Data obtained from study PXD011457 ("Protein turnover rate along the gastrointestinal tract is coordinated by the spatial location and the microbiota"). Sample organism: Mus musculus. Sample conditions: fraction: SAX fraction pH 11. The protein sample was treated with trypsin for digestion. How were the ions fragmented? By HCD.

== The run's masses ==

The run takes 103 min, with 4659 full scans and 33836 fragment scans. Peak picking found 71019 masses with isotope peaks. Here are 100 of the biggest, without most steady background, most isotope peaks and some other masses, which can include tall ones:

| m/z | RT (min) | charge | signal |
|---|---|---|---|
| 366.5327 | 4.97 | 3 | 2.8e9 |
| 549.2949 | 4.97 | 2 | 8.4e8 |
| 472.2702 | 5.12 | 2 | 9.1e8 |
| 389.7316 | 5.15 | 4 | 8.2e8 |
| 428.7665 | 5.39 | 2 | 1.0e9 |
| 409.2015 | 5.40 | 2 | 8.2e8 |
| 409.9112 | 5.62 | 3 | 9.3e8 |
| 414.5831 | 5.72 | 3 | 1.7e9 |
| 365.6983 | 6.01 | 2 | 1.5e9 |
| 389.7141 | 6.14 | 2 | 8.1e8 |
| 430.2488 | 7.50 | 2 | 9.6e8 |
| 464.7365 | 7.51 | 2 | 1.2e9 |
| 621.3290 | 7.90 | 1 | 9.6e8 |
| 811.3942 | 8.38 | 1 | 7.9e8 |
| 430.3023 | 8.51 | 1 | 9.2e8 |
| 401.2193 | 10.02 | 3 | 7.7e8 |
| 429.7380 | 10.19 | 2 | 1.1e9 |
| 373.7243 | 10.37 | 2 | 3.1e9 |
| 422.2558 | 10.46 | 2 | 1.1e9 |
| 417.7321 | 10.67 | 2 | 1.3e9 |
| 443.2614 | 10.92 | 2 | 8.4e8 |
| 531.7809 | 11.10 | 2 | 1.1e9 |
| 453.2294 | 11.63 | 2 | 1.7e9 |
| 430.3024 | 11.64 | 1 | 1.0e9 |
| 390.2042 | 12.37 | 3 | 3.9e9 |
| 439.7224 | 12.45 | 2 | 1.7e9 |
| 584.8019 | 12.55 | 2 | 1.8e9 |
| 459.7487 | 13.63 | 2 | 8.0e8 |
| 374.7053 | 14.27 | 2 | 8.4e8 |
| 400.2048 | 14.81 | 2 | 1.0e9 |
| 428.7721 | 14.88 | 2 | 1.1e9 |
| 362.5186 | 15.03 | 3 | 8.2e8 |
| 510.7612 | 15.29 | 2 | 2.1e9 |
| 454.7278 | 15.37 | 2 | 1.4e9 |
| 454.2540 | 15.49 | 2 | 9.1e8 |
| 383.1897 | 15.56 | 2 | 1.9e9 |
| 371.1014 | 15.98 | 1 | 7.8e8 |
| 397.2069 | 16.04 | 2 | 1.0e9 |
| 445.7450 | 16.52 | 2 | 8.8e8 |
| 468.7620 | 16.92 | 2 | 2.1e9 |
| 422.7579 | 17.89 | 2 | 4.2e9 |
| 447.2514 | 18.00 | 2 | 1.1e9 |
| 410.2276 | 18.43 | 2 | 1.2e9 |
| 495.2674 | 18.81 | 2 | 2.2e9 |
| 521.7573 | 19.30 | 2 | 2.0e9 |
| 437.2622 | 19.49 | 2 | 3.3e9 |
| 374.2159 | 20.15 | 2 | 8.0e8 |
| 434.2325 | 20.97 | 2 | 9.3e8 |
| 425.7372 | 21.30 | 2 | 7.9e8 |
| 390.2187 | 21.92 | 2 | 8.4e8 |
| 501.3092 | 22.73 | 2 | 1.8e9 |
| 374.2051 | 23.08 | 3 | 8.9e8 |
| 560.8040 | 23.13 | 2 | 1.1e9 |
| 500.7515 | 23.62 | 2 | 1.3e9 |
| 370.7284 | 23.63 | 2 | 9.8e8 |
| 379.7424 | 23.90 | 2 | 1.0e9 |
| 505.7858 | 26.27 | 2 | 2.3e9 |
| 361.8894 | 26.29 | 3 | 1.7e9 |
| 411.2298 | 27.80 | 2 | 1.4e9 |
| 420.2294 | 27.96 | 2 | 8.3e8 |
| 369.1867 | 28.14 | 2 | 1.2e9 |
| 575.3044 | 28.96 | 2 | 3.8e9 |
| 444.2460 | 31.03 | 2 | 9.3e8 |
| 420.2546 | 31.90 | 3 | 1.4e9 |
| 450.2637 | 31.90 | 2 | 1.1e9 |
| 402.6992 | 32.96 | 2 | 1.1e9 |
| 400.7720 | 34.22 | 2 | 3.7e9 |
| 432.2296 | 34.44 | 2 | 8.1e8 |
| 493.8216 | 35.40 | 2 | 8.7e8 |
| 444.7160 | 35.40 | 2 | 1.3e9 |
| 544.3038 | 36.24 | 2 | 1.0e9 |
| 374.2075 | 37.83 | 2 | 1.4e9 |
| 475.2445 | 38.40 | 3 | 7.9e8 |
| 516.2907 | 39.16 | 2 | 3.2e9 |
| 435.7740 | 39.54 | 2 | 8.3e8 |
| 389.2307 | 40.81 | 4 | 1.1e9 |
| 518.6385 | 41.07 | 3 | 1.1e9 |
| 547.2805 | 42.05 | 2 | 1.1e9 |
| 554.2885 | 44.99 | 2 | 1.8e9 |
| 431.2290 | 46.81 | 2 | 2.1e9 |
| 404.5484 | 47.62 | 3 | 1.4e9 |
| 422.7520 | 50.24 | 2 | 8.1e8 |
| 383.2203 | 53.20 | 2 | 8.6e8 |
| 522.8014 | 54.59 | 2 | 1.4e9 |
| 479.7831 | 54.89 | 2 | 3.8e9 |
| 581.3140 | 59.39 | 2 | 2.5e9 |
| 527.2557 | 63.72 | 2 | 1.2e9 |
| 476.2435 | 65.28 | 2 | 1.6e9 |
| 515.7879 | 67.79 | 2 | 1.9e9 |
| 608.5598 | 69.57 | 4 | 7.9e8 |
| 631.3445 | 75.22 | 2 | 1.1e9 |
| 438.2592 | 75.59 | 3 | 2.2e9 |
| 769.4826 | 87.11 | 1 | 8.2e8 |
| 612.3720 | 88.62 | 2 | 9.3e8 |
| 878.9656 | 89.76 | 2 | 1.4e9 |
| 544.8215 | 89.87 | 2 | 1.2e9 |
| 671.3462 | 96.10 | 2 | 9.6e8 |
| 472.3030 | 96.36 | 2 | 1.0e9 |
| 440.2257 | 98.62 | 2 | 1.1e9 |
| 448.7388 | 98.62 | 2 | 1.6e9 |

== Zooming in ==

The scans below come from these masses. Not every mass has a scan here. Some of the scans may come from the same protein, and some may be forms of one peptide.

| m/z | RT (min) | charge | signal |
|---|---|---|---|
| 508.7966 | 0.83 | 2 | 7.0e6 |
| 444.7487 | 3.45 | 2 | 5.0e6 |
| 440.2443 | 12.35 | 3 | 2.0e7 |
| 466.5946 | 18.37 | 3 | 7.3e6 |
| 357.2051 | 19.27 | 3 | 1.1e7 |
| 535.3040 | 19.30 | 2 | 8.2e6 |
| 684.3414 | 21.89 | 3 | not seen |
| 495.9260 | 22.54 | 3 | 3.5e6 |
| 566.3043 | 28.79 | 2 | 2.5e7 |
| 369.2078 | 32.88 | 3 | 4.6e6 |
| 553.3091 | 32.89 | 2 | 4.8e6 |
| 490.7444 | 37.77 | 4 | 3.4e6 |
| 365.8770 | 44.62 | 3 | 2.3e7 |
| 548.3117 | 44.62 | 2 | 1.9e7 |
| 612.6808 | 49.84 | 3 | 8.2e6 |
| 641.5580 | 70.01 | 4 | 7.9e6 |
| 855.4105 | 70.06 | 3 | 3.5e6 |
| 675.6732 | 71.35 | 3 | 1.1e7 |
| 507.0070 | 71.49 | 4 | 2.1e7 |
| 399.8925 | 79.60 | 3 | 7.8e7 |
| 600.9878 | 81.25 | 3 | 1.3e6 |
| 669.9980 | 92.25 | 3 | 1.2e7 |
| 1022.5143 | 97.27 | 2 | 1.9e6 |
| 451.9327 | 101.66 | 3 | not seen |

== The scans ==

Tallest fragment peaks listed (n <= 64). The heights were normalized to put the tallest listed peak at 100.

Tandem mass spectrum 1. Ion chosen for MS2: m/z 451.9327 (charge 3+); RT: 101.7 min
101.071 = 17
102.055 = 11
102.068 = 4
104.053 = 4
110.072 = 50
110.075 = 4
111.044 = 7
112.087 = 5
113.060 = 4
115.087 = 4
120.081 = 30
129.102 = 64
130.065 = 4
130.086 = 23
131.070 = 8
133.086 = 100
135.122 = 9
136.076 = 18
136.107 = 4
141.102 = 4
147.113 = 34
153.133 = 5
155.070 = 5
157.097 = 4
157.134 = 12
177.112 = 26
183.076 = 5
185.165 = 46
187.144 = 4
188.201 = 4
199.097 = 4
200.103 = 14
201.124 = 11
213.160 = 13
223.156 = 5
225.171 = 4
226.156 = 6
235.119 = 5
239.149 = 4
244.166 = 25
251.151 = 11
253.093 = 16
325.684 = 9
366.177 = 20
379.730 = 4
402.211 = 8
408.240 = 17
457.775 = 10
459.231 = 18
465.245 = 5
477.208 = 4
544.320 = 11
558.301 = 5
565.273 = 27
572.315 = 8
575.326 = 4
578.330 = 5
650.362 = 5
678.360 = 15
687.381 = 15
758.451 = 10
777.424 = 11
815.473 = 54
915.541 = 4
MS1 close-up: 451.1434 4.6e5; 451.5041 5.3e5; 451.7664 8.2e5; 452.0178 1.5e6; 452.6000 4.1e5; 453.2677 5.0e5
Best candidate: unidentified

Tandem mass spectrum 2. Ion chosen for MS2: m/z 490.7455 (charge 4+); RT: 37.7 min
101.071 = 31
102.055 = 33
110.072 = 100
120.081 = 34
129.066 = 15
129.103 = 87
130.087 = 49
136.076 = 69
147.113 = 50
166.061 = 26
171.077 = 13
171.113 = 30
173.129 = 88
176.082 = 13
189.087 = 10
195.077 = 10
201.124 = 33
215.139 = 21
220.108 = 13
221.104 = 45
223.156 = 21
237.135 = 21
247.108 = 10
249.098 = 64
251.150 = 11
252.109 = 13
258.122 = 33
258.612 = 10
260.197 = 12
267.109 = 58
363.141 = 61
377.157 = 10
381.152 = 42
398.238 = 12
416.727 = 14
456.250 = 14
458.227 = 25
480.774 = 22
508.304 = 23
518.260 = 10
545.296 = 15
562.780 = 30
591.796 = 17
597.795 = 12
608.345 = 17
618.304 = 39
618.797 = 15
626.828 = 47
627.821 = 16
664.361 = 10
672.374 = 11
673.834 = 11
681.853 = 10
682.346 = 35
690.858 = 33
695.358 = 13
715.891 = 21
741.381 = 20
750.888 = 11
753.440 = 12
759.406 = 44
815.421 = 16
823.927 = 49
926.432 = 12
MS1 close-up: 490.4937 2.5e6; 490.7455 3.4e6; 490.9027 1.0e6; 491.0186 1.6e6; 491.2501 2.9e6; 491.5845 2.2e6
Best candidate: EHNPTQYEERMRIQK via the M+1 peak, 0.99
Fragment annotation: y(1) (147.113); y(7)++ (480.774); y(8)++ (545.296); y(9)++ (626.828); y(10)++ (690.858); y(11)++ (741.381); b(2) (267.109); b(3) (381.152); y(1)-H2O (129.103); y(1)-NH3 (130.087); y(10)-H2O++ (681.853); y(10)-NH3++ (682.346); b(2)-H2O (249.098); b(3)-H2O (363.141); a(1) (102.055); int(HN) (252.109); Imm-Q (101.071); Imm-H (110.072); Imm-Y (136.076)

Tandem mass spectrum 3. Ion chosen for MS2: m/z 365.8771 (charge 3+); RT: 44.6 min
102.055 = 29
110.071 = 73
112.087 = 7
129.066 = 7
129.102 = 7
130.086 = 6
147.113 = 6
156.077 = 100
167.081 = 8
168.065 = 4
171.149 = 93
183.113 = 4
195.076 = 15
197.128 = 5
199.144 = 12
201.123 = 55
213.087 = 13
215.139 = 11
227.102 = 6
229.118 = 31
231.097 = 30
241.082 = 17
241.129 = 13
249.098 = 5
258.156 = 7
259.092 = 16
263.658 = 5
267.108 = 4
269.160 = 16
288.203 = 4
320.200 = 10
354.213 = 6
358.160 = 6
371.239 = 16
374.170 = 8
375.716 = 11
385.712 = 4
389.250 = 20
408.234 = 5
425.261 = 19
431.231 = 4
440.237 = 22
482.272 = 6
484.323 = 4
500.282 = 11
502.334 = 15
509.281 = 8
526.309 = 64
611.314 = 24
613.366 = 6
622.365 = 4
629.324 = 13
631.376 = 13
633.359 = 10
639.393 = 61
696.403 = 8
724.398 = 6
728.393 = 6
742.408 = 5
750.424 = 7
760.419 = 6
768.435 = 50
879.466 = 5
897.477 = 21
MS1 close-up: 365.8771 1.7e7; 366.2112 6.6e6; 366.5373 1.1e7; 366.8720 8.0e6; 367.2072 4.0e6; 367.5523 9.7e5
Best candidate: VVEELTRIH, 0.99
Fragment annotation: y(1) (156.077); y(2) (269.160); y(3) (425.261); y(4) (526.309); y(4)++ (263.658); y(5) (639.393); y(5)++ (320.200); y(6) (768.435); y(7) (897.477); b(2) (199.144); y(3)-NH3 (408.234); y(4)-NH3 (509.281); y(5)-NH3 (622.365); y(6)-H2O (750.424); y(6)-H2O++ (375.716); y(7)-H2O (879.466); y(7)-H2O++ (440.237); a(2) (171.149); int(LT-H2O) (197.128); int(VE-CO) (201.123); int(LT) (215.139); int(VE) (229.118); int(EE-CO) (231.097); int(EE-H2O) (241.082); int(TR) (258.156); int(EE) (259.092); int(VEE) (358.160); int(LTR) (371.239); int(LTRI) (484.323); int(ELTR) (500.282); Imm-E (102.055); Imm-H (110.071); Imm-R-NH3 (112.087)

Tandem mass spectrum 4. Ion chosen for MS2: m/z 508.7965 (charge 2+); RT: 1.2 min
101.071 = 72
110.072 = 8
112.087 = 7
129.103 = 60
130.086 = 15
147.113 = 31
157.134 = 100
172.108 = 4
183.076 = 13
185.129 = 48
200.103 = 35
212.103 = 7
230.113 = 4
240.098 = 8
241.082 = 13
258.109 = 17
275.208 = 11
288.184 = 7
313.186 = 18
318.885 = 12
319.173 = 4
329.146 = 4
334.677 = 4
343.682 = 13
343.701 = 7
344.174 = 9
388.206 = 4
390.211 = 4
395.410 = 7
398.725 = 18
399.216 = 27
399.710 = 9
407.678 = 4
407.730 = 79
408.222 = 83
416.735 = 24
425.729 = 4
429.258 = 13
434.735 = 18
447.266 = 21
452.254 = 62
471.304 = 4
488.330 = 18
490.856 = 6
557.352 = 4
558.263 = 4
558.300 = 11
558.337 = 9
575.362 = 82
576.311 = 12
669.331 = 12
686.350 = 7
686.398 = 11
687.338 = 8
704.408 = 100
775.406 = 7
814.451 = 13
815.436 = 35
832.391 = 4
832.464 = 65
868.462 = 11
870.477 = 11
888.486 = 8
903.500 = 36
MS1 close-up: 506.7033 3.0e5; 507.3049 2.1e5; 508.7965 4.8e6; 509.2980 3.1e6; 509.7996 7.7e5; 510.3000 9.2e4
Best candidate: LAQESGRKK, 0.99
Fragment annotation: y(1) (147.113); y(2) (275.208); y(4) (488.330); y(5) (575.362); y(5)++ (288.184); y(6) (704.408); y(7) (832.464); y(7)++ (416.735); y(8) (903.500); y(8)++ (452.254); b(2) (185.129); b(3) (313.186); b(8) (870.477); y(1)-H2O (129.103); y(1)-NH3 (130.086); y(4)-NH3 (471.304); y(5)-H2O (557.352); y(5)-NH3 (558.337); y(6)-H2O (686.398); y(6)-H2O++ (343.701); y(7)-H2O (814.451); y(7)-NH3 (815.436); y(7)-H2O++ (407.730); y(7)-NH3++ (408.222); a(2) (157.134); int(AQ-CO) (172.108); int(AQ) (200.103); int(QE-CO) (230.113); int(QE-H2O) (240.098); int(QE) (258.109); int(AQE) (329.146); int(SGRK) (429.258); Imm-Q (101.071); Imm-R-NH3 (112.087)

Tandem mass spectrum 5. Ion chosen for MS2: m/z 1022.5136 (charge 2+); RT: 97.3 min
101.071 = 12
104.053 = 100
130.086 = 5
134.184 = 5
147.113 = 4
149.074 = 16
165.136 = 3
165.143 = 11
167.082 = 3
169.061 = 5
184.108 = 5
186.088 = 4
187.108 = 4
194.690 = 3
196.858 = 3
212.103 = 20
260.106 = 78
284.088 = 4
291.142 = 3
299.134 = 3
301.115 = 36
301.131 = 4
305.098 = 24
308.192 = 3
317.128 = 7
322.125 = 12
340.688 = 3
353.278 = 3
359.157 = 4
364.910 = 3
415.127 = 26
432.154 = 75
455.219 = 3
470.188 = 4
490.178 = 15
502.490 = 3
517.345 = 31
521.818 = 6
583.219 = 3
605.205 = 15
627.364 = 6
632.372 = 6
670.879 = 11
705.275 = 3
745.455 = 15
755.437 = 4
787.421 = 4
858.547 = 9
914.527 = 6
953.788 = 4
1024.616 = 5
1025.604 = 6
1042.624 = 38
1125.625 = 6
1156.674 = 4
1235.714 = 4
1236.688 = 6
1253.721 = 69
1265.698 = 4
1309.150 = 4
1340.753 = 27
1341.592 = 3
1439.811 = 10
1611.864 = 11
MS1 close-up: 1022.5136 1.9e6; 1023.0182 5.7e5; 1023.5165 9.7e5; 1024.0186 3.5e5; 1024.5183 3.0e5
Best candidate: [+42.0106]-MMQGDVSPNPSLIDRTIK, 0.99
Fragment annotation: y(1) (147.113); y(4) (517.345); y(5) (632.372); y(6) (745.455); y(7) (858.547); y(9) (1042.624); y(9)++ (521.818); y(10) (1156.674); y(11) (1253.721); y(11)++ (627.364); y(12) (1340.753); y(12)++ (670.879); y(13) (1439.811); y(15) (1611.864); b(2) (305.098); b(4) (490.178); b(5) (605.205); y(1)-NH3 (130.086); y(9)-H2O (1024.616); y(9)-NH3 (1025.604); y(11)-H2O (1235.714); y(11)-NH3 (1236.688); int(PN-CO) (184.108); int(QG) (186.088); int(VS) (187.108); int(PN) (212.103); int(MQ) (260.106); int(SPN) (299.134); int(QGD) (301.115); int(MQG) (317.128); int(GDVS) (359.157); int(MQGD) (432.154); Imm-Q (101.071); Imm-M (104.053)

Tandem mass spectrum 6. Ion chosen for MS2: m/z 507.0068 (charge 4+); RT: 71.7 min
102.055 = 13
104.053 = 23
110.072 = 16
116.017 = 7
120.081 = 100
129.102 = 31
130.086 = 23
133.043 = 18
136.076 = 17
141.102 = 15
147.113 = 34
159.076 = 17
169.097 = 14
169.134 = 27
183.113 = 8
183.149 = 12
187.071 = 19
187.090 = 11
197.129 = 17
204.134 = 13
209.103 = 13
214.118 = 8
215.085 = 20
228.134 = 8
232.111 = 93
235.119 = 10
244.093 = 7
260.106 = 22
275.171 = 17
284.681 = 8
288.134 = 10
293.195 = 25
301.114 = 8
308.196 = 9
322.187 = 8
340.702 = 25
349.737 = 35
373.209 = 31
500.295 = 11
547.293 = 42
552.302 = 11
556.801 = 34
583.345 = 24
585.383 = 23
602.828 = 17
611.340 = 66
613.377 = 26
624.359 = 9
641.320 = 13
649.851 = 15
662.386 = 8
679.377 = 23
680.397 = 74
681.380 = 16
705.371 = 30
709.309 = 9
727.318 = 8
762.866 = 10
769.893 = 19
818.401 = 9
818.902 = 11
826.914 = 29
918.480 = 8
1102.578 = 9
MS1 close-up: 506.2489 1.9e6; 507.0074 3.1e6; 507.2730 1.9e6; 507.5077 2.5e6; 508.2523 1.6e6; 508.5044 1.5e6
Best candidate: C[+57.0215]VLNEGMPIYRRPYEK, 0.90
Fragment annotation: y(1) (147.113); y(9)++ (611.340); y(11)++ (705.371); y(12)++ (769.893); y(13)++ (826.914); b(2) (260.106); y(1)-H2O (129.102); y(1)-NH3 (130.086); y(9)-NH3++ (602.828); y(13)-NH3++ (818.401); a(1) (133.043); a(2) (232.111); int(NEG) (301.114); Imm-E (102.055); Imm-M (104.053); Imm-Y (136.076); y(13)-NH3++ 13C (818.902)

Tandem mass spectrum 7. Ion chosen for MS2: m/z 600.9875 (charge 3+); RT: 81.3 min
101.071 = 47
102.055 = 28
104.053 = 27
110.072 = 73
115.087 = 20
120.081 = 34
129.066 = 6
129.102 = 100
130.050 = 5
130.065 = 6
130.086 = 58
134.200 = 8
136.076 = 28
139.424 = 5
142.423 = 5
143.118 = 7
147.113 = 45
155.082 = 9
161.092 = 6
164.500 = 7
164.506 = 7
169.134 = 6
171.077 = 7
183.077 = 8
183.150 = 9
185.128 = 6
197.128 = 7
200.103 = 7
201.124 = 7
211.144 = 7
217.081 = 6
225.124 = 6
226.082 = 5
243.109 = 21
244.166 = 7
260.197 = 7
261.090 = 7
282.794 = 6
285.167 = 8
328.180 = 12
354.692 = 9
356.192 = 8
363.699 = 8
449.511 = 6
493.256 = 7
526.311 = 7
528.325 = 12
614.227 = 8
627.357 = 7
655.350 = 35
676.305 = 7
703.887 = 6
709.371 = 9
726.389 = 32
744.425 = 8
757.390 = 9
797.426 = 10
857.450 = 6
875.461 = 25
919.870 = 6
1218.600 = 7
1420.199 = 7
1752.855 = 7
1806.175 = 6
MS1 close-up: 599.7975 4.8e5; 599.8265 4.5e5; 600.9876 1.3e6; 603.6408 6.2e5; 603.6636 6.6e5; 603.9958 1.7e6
Best candidate: QRQLEAAQMENQLLK via the M+1 peak, 0.99
Fragment annotation: y(1) (147.113); y(2) (260.197); y(6) (744.425); y(7) (875.461); b(2) (285.167); b(4) (526.311); b(5) (655.350); b(5)++ (328.180); b(6) (726.389); b(6)++ (363.699); b(7) (797.426); y(1)-H2O (129.102); y(1)-NH3 (130.086); y(7)-H2O (857.450); y(8)-H2O++ (493.256); b(6)-H2O++ (354.692); a(1) (101.071); a(5) (627.357); int(NQL) (356.192); Imm-E (102.055); Imm-M (104.053)

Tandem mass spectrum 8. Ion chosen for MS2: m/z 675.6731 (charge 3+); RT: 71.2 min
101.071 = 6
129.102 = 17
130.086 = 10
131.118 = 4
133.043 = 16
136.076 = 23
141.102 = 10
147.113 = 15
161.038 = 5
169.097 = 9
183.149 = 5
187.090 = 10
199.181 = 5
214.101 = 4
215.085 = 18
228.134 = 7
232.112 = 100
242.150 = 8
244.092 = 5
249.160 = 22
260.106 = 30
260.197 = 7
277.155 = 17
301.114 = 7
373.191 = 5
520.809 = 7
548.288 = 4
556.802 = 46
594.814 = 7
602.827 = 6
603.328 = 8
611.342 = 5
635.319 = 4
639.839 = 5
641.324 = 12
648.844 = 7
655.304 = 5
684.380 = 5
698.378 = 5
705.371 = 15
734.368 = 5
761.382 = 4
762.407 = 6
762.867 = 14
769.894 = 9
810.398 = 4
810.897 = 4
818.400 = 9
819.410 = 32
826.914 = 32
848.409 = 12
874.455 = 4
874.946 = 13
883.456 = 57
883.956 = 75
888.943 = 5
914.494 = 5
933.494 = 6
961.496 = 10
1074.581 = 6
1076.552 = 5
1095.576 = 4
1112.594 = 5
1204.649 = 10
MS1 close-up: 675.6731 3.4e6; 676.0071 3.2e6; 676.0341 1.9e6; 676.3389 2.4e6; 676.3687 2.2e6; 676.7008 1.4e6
The same neutral mass as scan 6, in a different charge state and at about the same time. Shared peaks include that scan's b(2), y(1), y(9)++, y(11)++, y(12)++ and y(13)++.
Best candidate: C[+57.0215]VLNEGMPIYRRPYEK, 0.90
Fragment annotation: y(1) (147.113); y(9)++ (611.342); y(11)++ (705.371); y(12)++ (769.894); y(13)++ (826.914); y(14)++ (883.456); b(2) (260.106); b(3) (373.191); y(1)-H2O (129.102); y(1)-NH3 (130.086); y(9)-NH3 (1204.649); y(9)-NH3++ (602.827); y(12)-NH3++ (761.382); y(13)-NH3++ (818.400); y(14)-H2O++ (874.455); y(14)-NH3++ (874.946); a(1) (133.043); a(2) (232.112); int(LN) (228.134); int(NE) (244.092); int(IY-CO) (249.160); int(IY) (277.155); int(NEG) (301.114); Imm-Y (136.076); y(9)-NH3++ 13C (603.328); y(14)++ 13C (883.956)

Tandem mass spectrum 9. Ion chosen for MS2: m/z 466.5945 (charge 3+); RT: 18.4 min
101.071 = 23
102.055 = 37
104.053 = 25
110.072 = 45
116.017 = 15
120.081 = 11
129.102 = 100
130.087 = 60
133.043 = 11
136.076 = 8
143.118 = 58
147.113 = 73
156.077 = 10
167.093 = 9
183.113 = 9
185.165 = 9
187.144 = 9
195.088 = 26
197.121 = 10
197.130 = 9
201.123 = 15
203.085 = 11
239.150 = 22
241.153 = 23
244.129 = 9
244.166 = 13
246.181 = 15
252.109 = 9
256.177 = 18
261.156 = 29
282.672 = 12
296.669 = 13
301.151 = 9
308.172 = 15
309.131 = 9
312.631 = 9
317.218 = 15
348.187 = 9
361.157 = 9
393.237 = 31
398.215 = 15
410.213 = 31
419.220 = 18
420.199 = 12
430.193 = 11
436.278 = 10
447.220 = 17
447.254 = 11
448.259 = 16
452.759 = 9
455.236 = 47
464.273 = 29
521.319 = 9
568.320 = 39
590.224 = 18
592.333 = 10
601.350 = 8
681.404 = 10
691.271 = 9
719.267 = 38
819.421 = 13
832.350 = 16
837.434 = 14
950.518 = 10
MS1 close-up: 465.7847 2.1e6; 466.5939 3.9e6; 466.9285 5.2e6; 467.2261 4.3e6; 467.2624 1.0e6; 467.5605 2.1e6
Best candidate: VRHAQSGTIMAVK, 0.99
Fragment annotation: y(1) (147.113); y(2) (246.181); y(3) (317.218); y(4) (448.259); b(2) (256.177); b(3) (393.237); b(3)++ (197.121); b(4) (464.273); b(5) (592.333); b(5)++ (296.669); b(8) (837.434); b(8)++ (419.220); b(9) (950.518); y(1)-H2O (129.102); y(1)-NH3 (130.087); b(2)-NH3 (239.150); b(2)-NH3++ (120.081); b(8)-H2O (819.421); b(8)-H2O++ (410.213); a(4) (436.278); Imm-Q (101.071); Imm-M (104.053); Imm-H (110.072)
Likely co-fragmented peptide: KGDEC[+57.0215]ELLGHNK (3+), giving y(2) (261.156); b(3) (301.151); y(3) (398.215); b(4) (430.193); y(4) (455.236); y(5) (568.320); b(5) (590.224); y(6) (681.404); b(6) (719.267); b(7) (832.350)

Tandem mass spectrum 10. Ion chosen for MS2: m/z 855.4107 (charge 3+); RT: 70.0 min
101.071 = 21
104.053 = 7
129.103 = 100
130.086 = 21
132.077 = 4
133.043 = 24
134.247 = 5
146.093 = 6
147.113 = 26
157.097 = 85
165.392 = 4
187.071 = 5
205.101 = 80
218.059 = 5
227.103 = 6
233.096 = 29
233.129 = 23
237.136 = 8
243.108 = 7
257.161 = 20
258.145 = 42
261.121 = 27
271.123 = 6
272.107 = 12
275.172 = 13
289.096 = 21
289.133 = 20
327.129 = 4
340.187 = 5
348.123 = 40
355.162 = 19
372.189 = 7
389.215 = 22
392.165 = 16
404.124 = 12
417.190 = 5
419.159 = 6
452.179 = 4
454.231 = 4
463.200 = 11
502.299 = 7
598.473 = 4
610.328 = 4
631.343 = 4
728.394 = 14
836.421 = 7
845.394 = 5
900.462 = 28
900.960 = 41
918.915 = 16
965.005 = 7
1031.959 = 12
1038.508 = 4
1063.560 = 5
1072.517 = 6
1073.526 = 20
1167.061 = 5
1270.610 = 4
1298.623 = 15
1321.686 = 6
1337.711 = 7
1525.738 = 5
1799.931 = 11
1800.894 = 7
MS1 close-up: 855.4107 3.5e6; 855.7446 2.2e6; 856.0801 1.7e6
Best candidate: TMDAGC[+57.0215]KPYMAPERIN[+0.9840]PELNQK, 0.85
Fragment annotation: y(1) (147.113); y(2) (275.172); y(3) (389.215); y(4) (502.299); y(5) (631.343); y(6) (728.394); y(15) (1800.894); y(15)++ (900.960); y(16)++ (965.005); y(18)++ (1073.526); b(2) (233.096); b(3) (348.123); b(4) (419.159); b(16)++ (918.915); b(18)++ (1031.959); y(1)-H2O (129.103); y(1)-NH3 (130.086); y(2)-H2O (257.161); y(2)-NH3 (258.145); y(3)-NH3 (372.189); y(11)-NH3 (1321.686); a(2) (205.101); int(DA) (187.071); int(GC[+57.0215]) (218.059); int(PE) (227.103); int(NQ) (243.108); int(AGC[+57.0215]) (289.096); int(C[+57.0215]K) (289.133); int(PEL) (340.187); int(PYM) (392.165); int(DAGC[+57.0215]) (404.124); int(AGC[+57.0215]K) (417.190); int(PELN) (454.231); int(PYMA) (463.200); Imm-Q (101.071); Imm-M (104.053); Imm-C(cam) (133.043)

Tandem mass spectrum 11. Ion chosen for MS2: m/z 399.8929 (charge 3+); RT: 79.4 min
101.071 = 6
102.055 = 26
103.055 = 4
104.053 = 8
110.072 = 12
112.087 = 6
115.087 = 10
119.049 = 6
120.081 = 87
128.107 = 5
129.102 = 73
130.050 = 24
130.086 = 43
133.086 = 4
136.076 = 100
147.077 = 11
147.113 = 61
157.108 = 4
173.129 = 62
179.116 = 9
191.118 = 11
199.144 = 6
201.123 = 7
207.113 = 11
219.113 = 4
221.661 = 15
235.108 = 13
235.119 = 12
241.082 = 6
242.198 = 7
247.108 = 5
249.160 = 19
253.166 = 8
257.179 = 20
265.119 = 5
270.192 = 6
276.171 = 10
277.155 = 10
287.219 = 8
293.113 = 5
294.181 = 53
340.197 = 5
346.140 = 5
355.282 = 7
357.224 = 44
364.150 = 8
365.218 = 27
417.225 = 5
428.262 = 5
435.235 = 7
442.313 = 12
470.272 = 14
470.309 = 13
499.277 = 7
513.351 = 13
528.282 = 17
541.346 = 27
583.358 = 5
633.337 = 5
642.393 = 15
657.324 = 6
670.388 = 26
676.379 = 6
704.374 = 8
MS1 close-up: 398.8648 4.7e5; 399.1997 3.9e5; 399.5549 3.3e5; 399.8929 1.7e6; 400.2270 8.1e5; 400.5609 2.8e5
Best candidate: SLRIAEYAFK, 0.99
Fragment annotation: y(1) (147.113); y(2) (294.181); y(3) (365.218); y(4) (528.282); y(5) (657.324); y(8)++ (499.277); b(2) (201.123); b(3) (357.224); b(3)++ (179.116); b(4) (470.309); b(5) (541.346); b(6) (670.388); b(7)++ (417.225); y(1)-H2O (129.102); y(1)-NH3 (130.086); y(2)-H2O (276.171); y(2)-NH3 (277.155); b(3)-NH3 (340.197); a(2) (173.129); a(4) (442.313); a(5) (513.351); a(6) (642.393); int(AF-CO) (191.118); int(YA-CO) (207.113); int(AF) (219.113); int(YA) (235.108); int(LR-CO) (242.198); int(EY-CO) (265.119); int(LR) (270.192); int(EY) (293.113); int(AEY-H2O) (346.140); int(AEY) (364.150); int(RIAE) (470.272); Imm-E (102.055); Imm-R-NH3 (112.087); Imm-F (120.081); Imm-Y (136.076)

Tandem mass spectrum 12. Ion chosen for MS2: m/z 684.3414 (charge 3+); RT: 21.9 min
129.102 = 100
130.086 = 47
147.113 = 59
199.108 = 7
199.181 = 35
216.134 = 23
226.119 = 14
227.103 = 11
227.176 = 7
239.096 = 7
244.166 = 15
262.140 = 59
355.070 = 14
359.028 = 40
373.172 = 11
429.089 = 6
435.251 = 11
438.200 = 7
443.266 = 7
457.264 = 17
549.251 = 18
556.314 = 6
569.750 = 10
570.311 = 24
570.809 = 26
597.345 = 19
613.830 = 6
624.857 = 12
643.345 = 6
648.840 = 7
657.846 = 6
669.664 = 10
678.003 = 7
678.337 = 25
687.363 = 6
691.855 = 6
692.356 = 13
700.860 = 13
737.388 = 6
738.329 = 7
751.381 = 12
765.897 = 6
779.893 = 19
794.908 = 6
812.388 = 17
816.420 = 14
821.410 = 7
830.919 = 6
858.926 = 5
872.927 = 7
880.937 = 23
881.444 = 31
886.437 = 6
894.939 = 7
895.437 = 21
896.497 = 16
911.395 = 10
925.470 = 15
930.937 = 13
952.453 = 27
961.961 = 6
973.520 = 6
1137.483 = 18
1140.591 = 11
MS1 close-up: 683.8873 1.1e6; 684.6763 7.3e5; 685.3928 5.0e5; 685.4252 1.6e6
Best candidate: RSRLTPTTPESSSTGTEDK via the M+1 peak, 0.90
Fragment annotation: y(1) (147.113); y(2) (262.140); y(5) (549.251); y(9) (911.395); y(11) (1137.483); b(8)++ (457.264); b(10)++ (570.311); b(11)++ (613.830); b(13)++ (700.860); b(14)++ (751.381); b(15)++ (779.893); b(17)++ (894.939); b(18)++ (952.453); y(1)-H2O (129.102); y(1)-NH3 (130.086); y(3)-H2O (373.172); b(5)-NH3 (597.345); b(8)-NH3 (896.497); b(13)-H2O++ (691.855); b(16)-H2O++ (821.410); parent-H2O+++ (678.003); parent-NH3+++ (678.337); int(TP) (199.108); int(PE) (227.103); b(10)++ 13C (570.809); b(13)-H2O++ 13C (692.356); b(17)++ 13C (895.437)

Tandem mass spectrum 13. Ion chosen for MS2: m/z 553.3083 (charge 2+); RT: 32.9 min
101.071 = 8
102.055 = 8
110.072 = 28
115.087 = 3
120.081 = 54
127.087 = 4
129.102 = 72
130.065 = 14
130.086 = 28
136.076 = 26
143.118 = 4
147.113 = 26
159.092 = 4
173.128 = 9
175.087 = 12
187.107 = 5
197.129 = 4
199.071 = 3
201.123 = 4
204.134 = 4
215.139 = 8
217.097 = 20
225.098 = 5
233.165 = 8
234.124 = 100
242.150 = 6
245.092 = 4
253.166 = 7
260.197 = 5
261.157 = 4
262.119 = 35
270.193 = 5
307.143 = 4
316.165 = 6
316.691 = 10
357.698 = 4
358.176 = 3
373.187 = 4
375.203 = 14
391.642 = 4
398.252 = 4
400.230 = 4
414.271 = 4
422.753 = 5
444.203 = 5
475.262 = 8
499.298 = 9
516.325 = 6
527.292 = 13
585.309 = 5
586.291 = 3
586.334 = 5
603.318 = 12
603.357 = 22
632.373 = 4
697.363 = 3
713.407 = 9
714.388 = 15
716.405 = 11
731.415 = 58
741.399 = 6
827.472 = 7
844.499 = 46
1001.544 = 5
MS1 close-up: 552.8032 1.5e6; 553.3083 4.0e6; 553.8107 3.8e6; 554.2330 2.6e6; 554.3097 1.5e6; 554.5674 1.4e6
Best candidate: NFIQSVRNK, 0.99
Fragment annotation: y(1) (147.113); y(2) (261.157); y(4) (516.325); y(5) (603.357); y(6) (731.415); y(7) (844.499); y(7)++ (422.753); b(2) (262.119); b(3) (375.203); y(1)-H2O (129.102); y(1)-NH3 (130.086); y(3)-NH3 (400.230); y(4)-NH3 (499.298); y(5)-NH3 (586.334); y(6)-H2O (713.407); y(6)-NH3 (714.388); y(6)-NH3++ (357.698); y(7)-NH3 (827.472); b(2)-NH3 (245.092); b(3)-NH3 (358.176); a(2) (234.124); int(SV) (187.107); int(IQ) (242.150); Imm-Q (101.071); Imm-F (120.081)

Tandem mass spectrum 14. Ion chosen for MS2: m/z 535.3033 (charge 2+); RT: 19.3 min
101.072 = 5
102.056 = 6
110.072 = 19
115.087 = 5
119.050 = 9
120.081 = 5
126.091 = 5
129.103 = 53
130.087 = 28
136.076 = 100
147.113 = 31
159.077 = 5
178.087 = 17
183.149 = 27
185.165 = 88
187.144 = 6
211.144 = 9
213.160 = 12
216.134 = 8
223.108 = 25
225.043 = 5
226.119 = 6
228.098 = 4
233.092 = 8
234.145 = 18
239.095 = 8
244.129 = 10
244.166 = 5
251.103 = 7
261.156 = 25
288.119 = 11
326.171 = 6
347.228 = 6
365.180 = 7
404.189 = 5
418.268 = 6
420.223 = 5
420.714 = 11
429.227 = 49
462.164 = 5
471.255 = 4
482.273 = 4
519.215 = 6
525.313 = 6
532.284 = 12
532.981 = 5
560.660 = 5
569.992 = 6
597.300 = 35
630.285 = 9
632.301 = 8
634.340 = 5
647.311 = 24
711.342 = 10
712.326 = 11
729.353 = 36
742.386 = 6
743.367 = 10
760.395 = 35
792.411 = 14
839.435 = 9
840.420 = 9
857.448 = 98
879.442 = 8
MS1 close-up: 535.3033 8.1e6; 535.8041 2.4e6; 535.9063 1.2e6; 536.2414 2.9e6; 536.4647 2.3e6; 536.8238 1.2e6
Best candidate: VIPLDRDNK, 0.99
Fragment annotation: y(1) (147.113); y(2) (261.156); y(4) (532.284); y(5) (647.311); y(6) (760.395); y(7) (857.448); y(7)++ (429.227); b(2) (213.160); y(1)-H2O (129.103); y(1)-NH3 (130.087); y(2)-NH3 (244.129); y(5)-NH3 (630.285); y(6)-H2O (742.386); y(6)-NH3 (743.367); y(7)-H2O (839.435); y(7)-NH3 (840.420); y(7)-H2O++ (420.223); y(7)-NH3++ (420.714); a(2) (185.165); int(IP-CO) (183.149); int(IP) (211.144); int(PLD) (326.171); int(PLDR) (482.273); int(PLDRD) (597.300); int(PLDRDN) (711.342)

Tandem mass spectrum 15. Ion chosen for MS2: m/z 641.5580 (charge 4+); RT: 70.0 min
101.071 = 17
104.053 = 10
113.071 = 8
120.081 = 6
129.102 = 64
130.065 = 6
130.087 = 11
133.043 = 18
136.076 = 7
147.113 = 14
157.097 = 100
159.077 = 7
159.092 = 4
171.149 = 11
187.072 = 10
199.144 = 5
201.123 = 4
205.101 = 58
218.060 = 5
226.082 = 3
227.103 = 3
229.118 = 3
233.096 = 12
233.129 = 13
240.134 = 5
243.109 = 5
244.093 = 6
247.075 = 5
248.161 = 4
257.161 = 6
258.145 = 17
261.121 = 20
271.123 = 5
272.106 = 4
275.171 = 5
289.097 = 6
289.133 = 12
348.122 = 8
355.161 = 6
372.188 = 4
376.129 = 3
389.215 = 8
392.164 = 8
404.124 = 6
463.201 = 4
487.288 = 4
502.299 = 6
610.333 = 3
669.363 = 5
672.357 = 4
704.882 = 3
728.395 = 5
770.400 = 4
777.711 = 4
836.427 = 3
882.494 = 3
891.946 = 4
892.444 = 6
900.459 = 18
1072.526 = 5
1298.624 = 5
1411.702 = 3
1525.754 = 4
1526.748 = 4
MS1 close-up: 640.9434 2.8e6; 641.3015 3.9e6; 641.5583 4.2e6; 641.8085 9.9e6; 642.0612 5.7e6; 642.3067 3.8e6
Relative to scan 10, the neutral mass is about 1.01 Da lighter. Shared peaks include that scan's b(2), b(3), y(1), y(2), y(3), y(4) and y(6). Shifted by that mass, divided by the ion's charge: scan 10's y(15)++ to 900.459.
Best candidate: TMDAGC[+57.0215]KPYMAPERINPELNQK, 0.99
Fragment annotation: y(1) (147.113); y(2) (275.171); y(3) (389.215); y(4) (502.299); y(6) (728.395); y(11)++ (669.363); y(12)++ (704.882); y(13)++ (770.400); y(15)++ (900.459); y(20)+++ (777.711); b(2) (233.096); b(3) (348.122); y(1)-H2O (129.102); y(1)-NH3 (130.087); y(2)-H2O (257.161); y(2)-NH3 (258.145); y(3)-NH3 (372.188); y(15)-NH3++ (891.946); a(2) (205.101); int(DAG) (244.093); int(AGC[+57.0215]) (289.097); int(PYM) (392.164); int(DAGC[+57.0215]) (404.124); int(PYMA) (463.201); int(PERIN) (610.333); Imm-Q (101.071); Imm-M (104.053); Imm-C(cam) (133.043); Imm-Y (136.076); y(15)-NH3++ 13C (892.444)

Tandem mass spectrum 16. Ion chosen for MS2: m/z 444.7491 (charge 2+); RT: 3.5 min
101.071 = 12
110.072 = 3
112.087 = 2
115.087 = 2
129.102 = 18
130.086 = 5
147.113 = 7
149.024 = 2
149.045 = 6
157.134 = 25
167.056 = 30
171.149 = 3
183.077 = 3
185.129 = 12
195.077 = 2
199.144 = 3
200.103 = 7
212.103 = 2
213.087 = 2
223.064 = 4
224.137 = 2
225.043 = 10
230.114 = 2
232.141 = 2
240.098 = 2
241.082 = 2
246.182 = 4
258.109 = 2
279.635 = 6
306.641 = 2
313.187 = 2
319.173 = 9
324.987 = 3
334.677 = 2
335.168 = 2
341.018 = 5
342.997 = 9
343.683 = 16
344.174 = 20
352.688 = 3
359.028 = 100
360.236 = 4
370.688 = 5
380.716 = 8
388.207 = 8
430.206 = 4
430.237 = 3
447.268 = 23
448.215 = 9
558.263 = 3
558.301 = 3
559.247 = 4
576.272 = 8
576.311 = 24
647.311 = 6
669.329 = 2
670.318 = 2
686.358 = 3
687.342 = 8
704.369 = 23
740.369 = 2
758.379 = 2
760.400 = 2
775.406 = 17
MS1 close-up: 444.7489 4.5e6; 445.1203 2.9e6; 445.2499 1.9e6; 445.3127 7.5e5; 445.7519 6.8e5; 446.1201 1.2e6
Relative to scan 4, the neutral mass is about 128.09 Da lighter. The peaks in common include scan 4's b(2), b(3) and y(1). Shifted by that mass, divided by the ion's charge: that scan's y(4) to 360.236 (y(3) here), y(5) to 447.268 (y(4) here), y(5)++ to 224.137 (y(4)++ here), y(6) to 576.311 (y(5) here), y(7) to 704.369 (y(6) here).
Best candidate: LAQESGRK, 0.99
Fragment annotation: y(1) (147.113); y(3) (360.236); y(4) (447.268); y(4)++ (224.137); y(5) (576.311); y(6) (704.369); y(6)++ (352.688); y(7) (775.406); y(7)++ (388.207); b(2) (185.129); b(3) (313.187); y(1)-H2O (129.102); y(1)-NH3 (130.086); y(4)-NH3 (430.237); y(5)-H2O (558.301); y(6)-H2O (686.358); y(6)-NH3 (687.342); y(6)-H2O++ (343.683); y(6)-NH3++ (344.174); y(7)-NH3 (758.379); a(2) (157.134); int(ESGR) (430.206); Imm-Q (101.071); Imm-R-NH3 (112.087)

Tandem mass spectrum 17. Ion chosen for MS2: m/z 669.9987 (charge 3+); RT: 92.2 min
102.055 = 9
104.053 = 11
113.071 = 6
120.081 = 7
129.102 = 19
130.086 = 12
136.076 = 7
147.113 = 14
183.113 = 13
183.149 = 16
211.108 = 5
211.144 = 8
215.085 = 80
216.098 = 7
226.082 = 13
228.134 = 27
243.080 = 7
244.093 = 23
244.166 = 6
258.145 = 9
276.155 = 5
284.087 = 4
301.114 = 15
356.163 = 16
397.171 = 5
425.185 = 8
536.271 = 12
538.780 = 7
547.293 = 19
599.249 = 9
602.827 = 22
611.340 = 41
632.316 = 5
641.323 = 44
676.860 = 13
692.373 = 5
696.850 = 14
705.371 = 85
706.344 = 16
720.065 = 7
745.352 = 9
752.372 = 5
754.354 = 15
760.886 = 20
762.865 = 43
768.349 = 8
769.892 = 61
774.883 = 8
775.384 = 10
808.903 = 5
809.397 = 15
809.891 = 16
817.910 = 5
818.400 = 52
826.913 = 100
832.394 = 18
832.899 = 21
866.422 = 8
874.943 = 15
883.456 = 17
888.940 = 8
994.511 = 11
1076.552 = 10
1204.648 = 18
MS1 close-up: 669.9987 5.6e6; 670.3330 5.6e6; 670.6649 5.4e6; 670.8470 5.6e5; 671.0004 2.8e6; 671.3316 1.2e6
Relative to scan 8, this peptide measures about 17.02 Da lighter. Recurring here: scan 8's y(1), y(9)++, y(11)++, y(12)++, y(13)++ and y(14)++. Shifted by that mass: scan 8's b(2) to 243.080, b(3) to 356.163.
Best candidate: C[+39.9949]VLNEGMPIYRRPYEK, 0.75
Fragment annotation: y(1) (147.113); y(2) (276.155); y(4) (536.271); y(5) (692.373); y(9)++ (611.340); y(10)++ (676.860); y(11)++ (705.371); y(12)++ (769.892); y(13)++ (826.913); y(14)++ (883.456); b(2) (243.080); b(3) (356.163); b(5) (599.249); y(1)-H2O (129.102); y(1)-NH3 (130.086); y(2)-H2O (258.145); y(3)-H2O++ (211.108); y(7)-NH3 (994.511); y(9)-NH3 (1204.648); y(9)-NH3++ (602.827); y(12)-H2O++ (760.886); y(13)-H2O++ (817.910); y(13)-NH3++ (818.400); y(14)-NH3++ (874.943); a(2) (215.085); int(PI-CO) (183.149); int(PI) (211.144); int(NE-CO) (216.098); int(NE-H2O) (226.082); int(LN) (228.134); int(NE) (244.093); int(NEG) (301.114); Imm-E (102.055); Imm-M (104.053); Imm-Y (136.076)

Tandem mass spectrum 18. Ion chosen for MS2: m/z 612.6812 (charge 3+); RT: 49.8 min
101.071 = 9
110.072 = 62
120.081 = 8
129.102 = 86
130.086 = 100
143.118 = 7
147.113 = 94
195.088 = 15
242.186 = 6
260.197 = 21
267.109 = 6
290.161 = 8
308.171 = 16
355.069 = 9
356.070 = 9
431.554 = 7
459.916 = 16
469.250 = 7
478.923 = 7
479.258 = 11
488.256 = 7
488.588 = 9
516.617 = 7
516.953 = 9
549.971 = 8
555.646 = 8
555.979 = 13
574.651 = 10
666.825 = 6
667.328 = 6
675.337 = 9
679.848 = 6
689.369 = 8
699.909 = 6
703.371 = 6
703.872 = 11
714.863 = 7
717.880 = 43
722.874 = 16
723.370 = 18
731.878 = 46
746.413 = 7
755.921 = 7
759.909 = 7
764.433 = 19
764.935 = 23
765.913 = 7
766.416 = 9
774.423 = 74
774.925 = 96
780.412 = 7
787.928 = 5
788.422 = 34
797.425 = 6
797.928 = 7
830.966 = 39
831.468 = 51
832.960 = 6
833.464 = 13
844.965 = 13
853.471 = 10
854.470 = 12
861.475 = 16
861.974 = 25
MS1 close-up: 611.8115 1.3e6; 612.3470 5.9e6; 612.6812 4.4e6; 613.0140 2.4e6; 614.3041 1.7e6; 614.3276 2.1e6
Best candidate: LGHEEQQRRLQSIIK via the M+1 peak, 0.99
Fragment annotation: y(1) (147.113); y(2) (260.197); y(11)++ (699.909); y(12)++ (764.433); y(13)++ (832.960); y(13)+++ (555.646); y(14)++ (861.475); y(14)+++ (574.651); b(3) (308.171); b(12)++ (731.878); b(13)++ (788.422); b(14)++ (844.965); y(1)-H2O (129.102); y(1)-NH3 (130.086); y(2)-H2O (242.186); y(12)-NH3++ (755.921); b(3)-H2O (290.161); b(11)-NH3++ (679.848); b(12)-H2O++ (722.874); b(12)-NH3++ (723.370); a(2) (143.118); Imm-Q (101.071); Imm-H (110.072); y(13)+++ 13C (555.979); y(12)++ 13C (764.935); y(13)++ 13C (833.464); y(14)++ 13C (861.974)

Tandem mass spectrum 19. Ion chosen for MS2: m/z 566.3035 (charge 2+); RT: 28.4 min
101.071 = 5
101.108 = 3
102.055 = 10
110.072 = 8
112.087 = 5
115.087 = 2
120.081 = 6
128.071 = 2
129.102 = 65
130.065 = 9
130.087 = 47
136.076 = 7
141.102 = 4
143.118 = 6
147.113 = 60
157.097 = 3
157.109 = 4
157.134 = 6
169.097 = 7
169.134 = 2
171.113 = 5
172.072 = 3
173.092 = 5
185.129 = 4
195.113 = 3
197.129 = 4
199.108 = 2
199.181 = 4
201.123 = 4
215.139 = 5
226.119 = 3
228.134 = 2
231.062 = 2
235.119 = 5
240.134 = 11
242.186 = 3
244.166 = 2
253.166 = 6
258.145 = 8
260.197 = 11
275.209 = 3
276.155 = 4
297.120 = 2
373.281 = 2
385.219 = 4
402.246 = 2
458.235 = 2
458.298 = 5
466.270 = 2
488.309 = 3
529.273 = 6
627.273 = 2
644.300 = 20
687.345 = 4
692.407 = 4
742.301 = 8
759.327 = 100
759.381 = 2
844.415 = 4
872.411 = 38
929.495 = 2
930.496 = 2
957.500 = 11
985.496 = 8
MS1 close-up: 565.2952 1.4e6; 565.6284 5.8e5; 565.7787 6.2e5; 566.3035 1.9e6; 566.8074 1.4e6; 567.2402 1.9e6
Best candidate: REATADDLIK, 0.99
Fragment annotation: y(1) (147.113); y(2) (260.197); y(3) (373.281); y(4) (488.309); b(4) (458.235); b(5) (529.273); b(6) (644.300); b(7) (759.327); b(8) (872.411); b(9) (985.496); y(1)-H2O (129.102); y(1)-NH3 (130.087); y(2)-H2O (242.186); b(6)-NH3 (627.273); b(7)-NH3 (742.301); a(8) (844.415); a(9) (957.500); int(AT) (173.092); int(DD) (231.062); Imm-K (101.108); Imm-E (102.055); Imm-R-NH3 (112.087)

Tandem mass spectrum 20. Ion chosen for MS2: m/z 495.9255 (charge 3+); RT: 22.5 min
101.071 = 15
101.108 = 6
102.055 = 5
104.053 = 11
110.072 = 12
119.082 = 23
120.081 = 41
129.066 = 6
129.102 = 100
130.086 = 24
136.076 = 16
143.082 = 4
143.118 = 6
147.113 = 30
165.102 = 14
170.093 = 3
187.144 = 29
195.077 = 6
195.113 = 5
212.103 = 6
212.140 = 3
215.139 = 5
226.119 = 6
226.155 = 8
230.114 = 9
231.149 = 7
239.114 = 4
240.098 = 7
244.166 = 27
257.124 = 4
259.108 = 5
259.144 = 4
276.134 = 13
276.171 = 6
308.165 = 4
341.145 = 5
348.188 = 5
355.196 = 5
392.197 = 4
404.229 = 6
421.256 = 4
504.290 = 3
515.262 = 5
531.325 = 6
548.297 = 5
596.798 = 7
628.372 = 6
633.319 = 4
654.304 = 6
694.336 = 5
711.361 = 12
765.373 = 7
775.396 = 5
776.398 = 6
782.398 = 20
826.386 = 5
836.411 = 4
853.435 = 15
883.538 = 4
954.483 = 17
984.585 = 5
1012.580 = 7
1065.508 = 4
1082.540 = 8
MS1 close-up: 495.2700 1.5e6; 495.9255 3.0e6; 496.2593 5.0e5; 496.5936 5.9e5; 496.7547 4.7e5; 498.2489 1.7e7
Best candidate: KFQQTAAYRNMK, 0.99
Fragment annotation: y(1) (147.113); y(3) (392.197); y(4) (548.297); y(5) (711.361); y(6) (782.398); y(7) (853.435); y(8) (954.483); y(9) (1082.540); b(2) (276.171); b(3) (404.229); y(1)-H2O (129.102); y(1)-NH3 (130.086); y(5)-NH3 (694.336); y(6)-NH3 (765.373); y(7)-NH3 (836.411); y(9)-NH3 (1065.508); y(10)-H2O++ (596.798); b(2)-NH3 (259.144); b(4)-NH3 (515.262); b(5)-H2O++ (308.165); a(1) (101.108); Imm-Q (101.071); Imm-M (104.053); Imm-F (120.081); Imm-Y (136.076)

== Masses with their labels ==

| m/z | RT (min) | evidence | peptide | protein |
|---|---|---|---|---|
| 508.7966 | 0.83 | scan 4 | LAQESGRKK | Idh3g |
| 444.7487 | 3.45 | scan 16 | LAQESGRK | Idh3g |
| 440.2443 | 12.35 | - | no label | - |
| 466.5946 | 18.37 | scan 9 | VRHAQSGTIMAVK | Map2k3 |
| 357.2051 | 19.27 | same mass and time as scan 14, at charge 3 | VIPLDRDNK | Ddb1 |
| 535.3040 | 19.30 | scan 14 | VIPLDRDNK | Ddb1 |
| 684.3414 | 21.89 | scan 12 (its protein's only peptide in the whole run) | RSRLTPTTPESSSTGTEDK via the M+1 peak | Sqstm1 (rests on one peptide) |
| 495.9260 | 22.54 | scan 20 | KFQQTAAYRNMK | Lztfl1 |
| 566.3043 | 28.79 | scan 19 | REATADDLIK | Ddb1 |
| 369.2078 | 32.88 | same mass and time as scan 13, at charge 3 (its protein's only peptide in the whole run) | NFIQSVRNK | Sap30l (rests on one peptide) |
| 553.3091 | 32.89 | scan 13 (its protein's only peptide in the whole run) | NFIQSVRNK | Sap30l (rests on one peptide) |
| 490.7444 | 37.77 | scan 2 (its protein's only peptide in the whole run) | EHNPTQYEERMRIQK via the M+1 peak | Ilkap (rests on one peptide) |
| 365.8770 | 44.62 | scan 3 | VVEELTRIH | Ddb1 |
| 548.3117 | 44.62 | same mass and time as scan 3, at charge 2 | VVEELTRIH | Ddb1 |
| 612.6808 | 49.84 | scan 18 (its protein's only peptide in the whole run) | LGHEEQQRRLQSIIK via the M+1 peak | Rcn2 (rests on one peptide) |
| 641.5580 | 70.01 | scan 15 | TMDAGC[+57.0215]KPYMAPERINPELNQK | Map2k3 |
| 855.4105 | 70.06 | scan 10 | TMDAGC[+57.0215]KPYMAPERIN[+0.9840]PELNQK | Map2k3 |
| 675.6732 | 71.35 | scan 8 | C[+57.0215]VLNEGMPIYRRPYEK | Dnaja1 |
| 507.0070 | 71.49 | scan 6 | C[+57.0215]VLNEGMPIYRRPYEK | Dnaja1 |
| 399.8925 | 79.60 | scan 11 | SLRIAEYAFK | Idh3g |
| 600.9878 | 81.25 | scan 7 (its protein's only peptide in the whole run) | QRQLEAAQMENQLLK via the M+1 peak | Myzap (rests on one peptide) |
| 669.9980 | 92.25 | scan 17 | C[+39.9949]VLNEGMPIYRRPYEK (uncertain) | Dnaja1, if the peptide is right |
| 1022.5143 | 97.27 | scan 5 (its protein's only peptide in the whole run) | [+42.0106]-MMQGDVSPNPSLIDRTIK | Tmem209 (rests on one peptide) |
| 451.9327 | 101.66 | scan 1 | no label | - |

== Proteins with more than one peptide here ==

- Scans 3, 14 and 19: 3 peptides of DNA damage-binding protein 1 (Ddb1, Q3U1J4). These scans cover residues 142-150 and 1122-1140 of its 1140 residues.
- Scans 4, 11 and 16: 3 peptides of Isocitrate dehydrogenase [NAD] subunit gamma 1, mitochondrial (Idh3g, P70404). These scans cover residues 197-215 of its 393 residues.
- Scans 9, 10 and 15: 2 peptides of Dual specificity mitogen-activated protein kinase kinase 3 (Map2k3, O09110). These scans cover residues 81-93 and 222-243 of its 347 residues.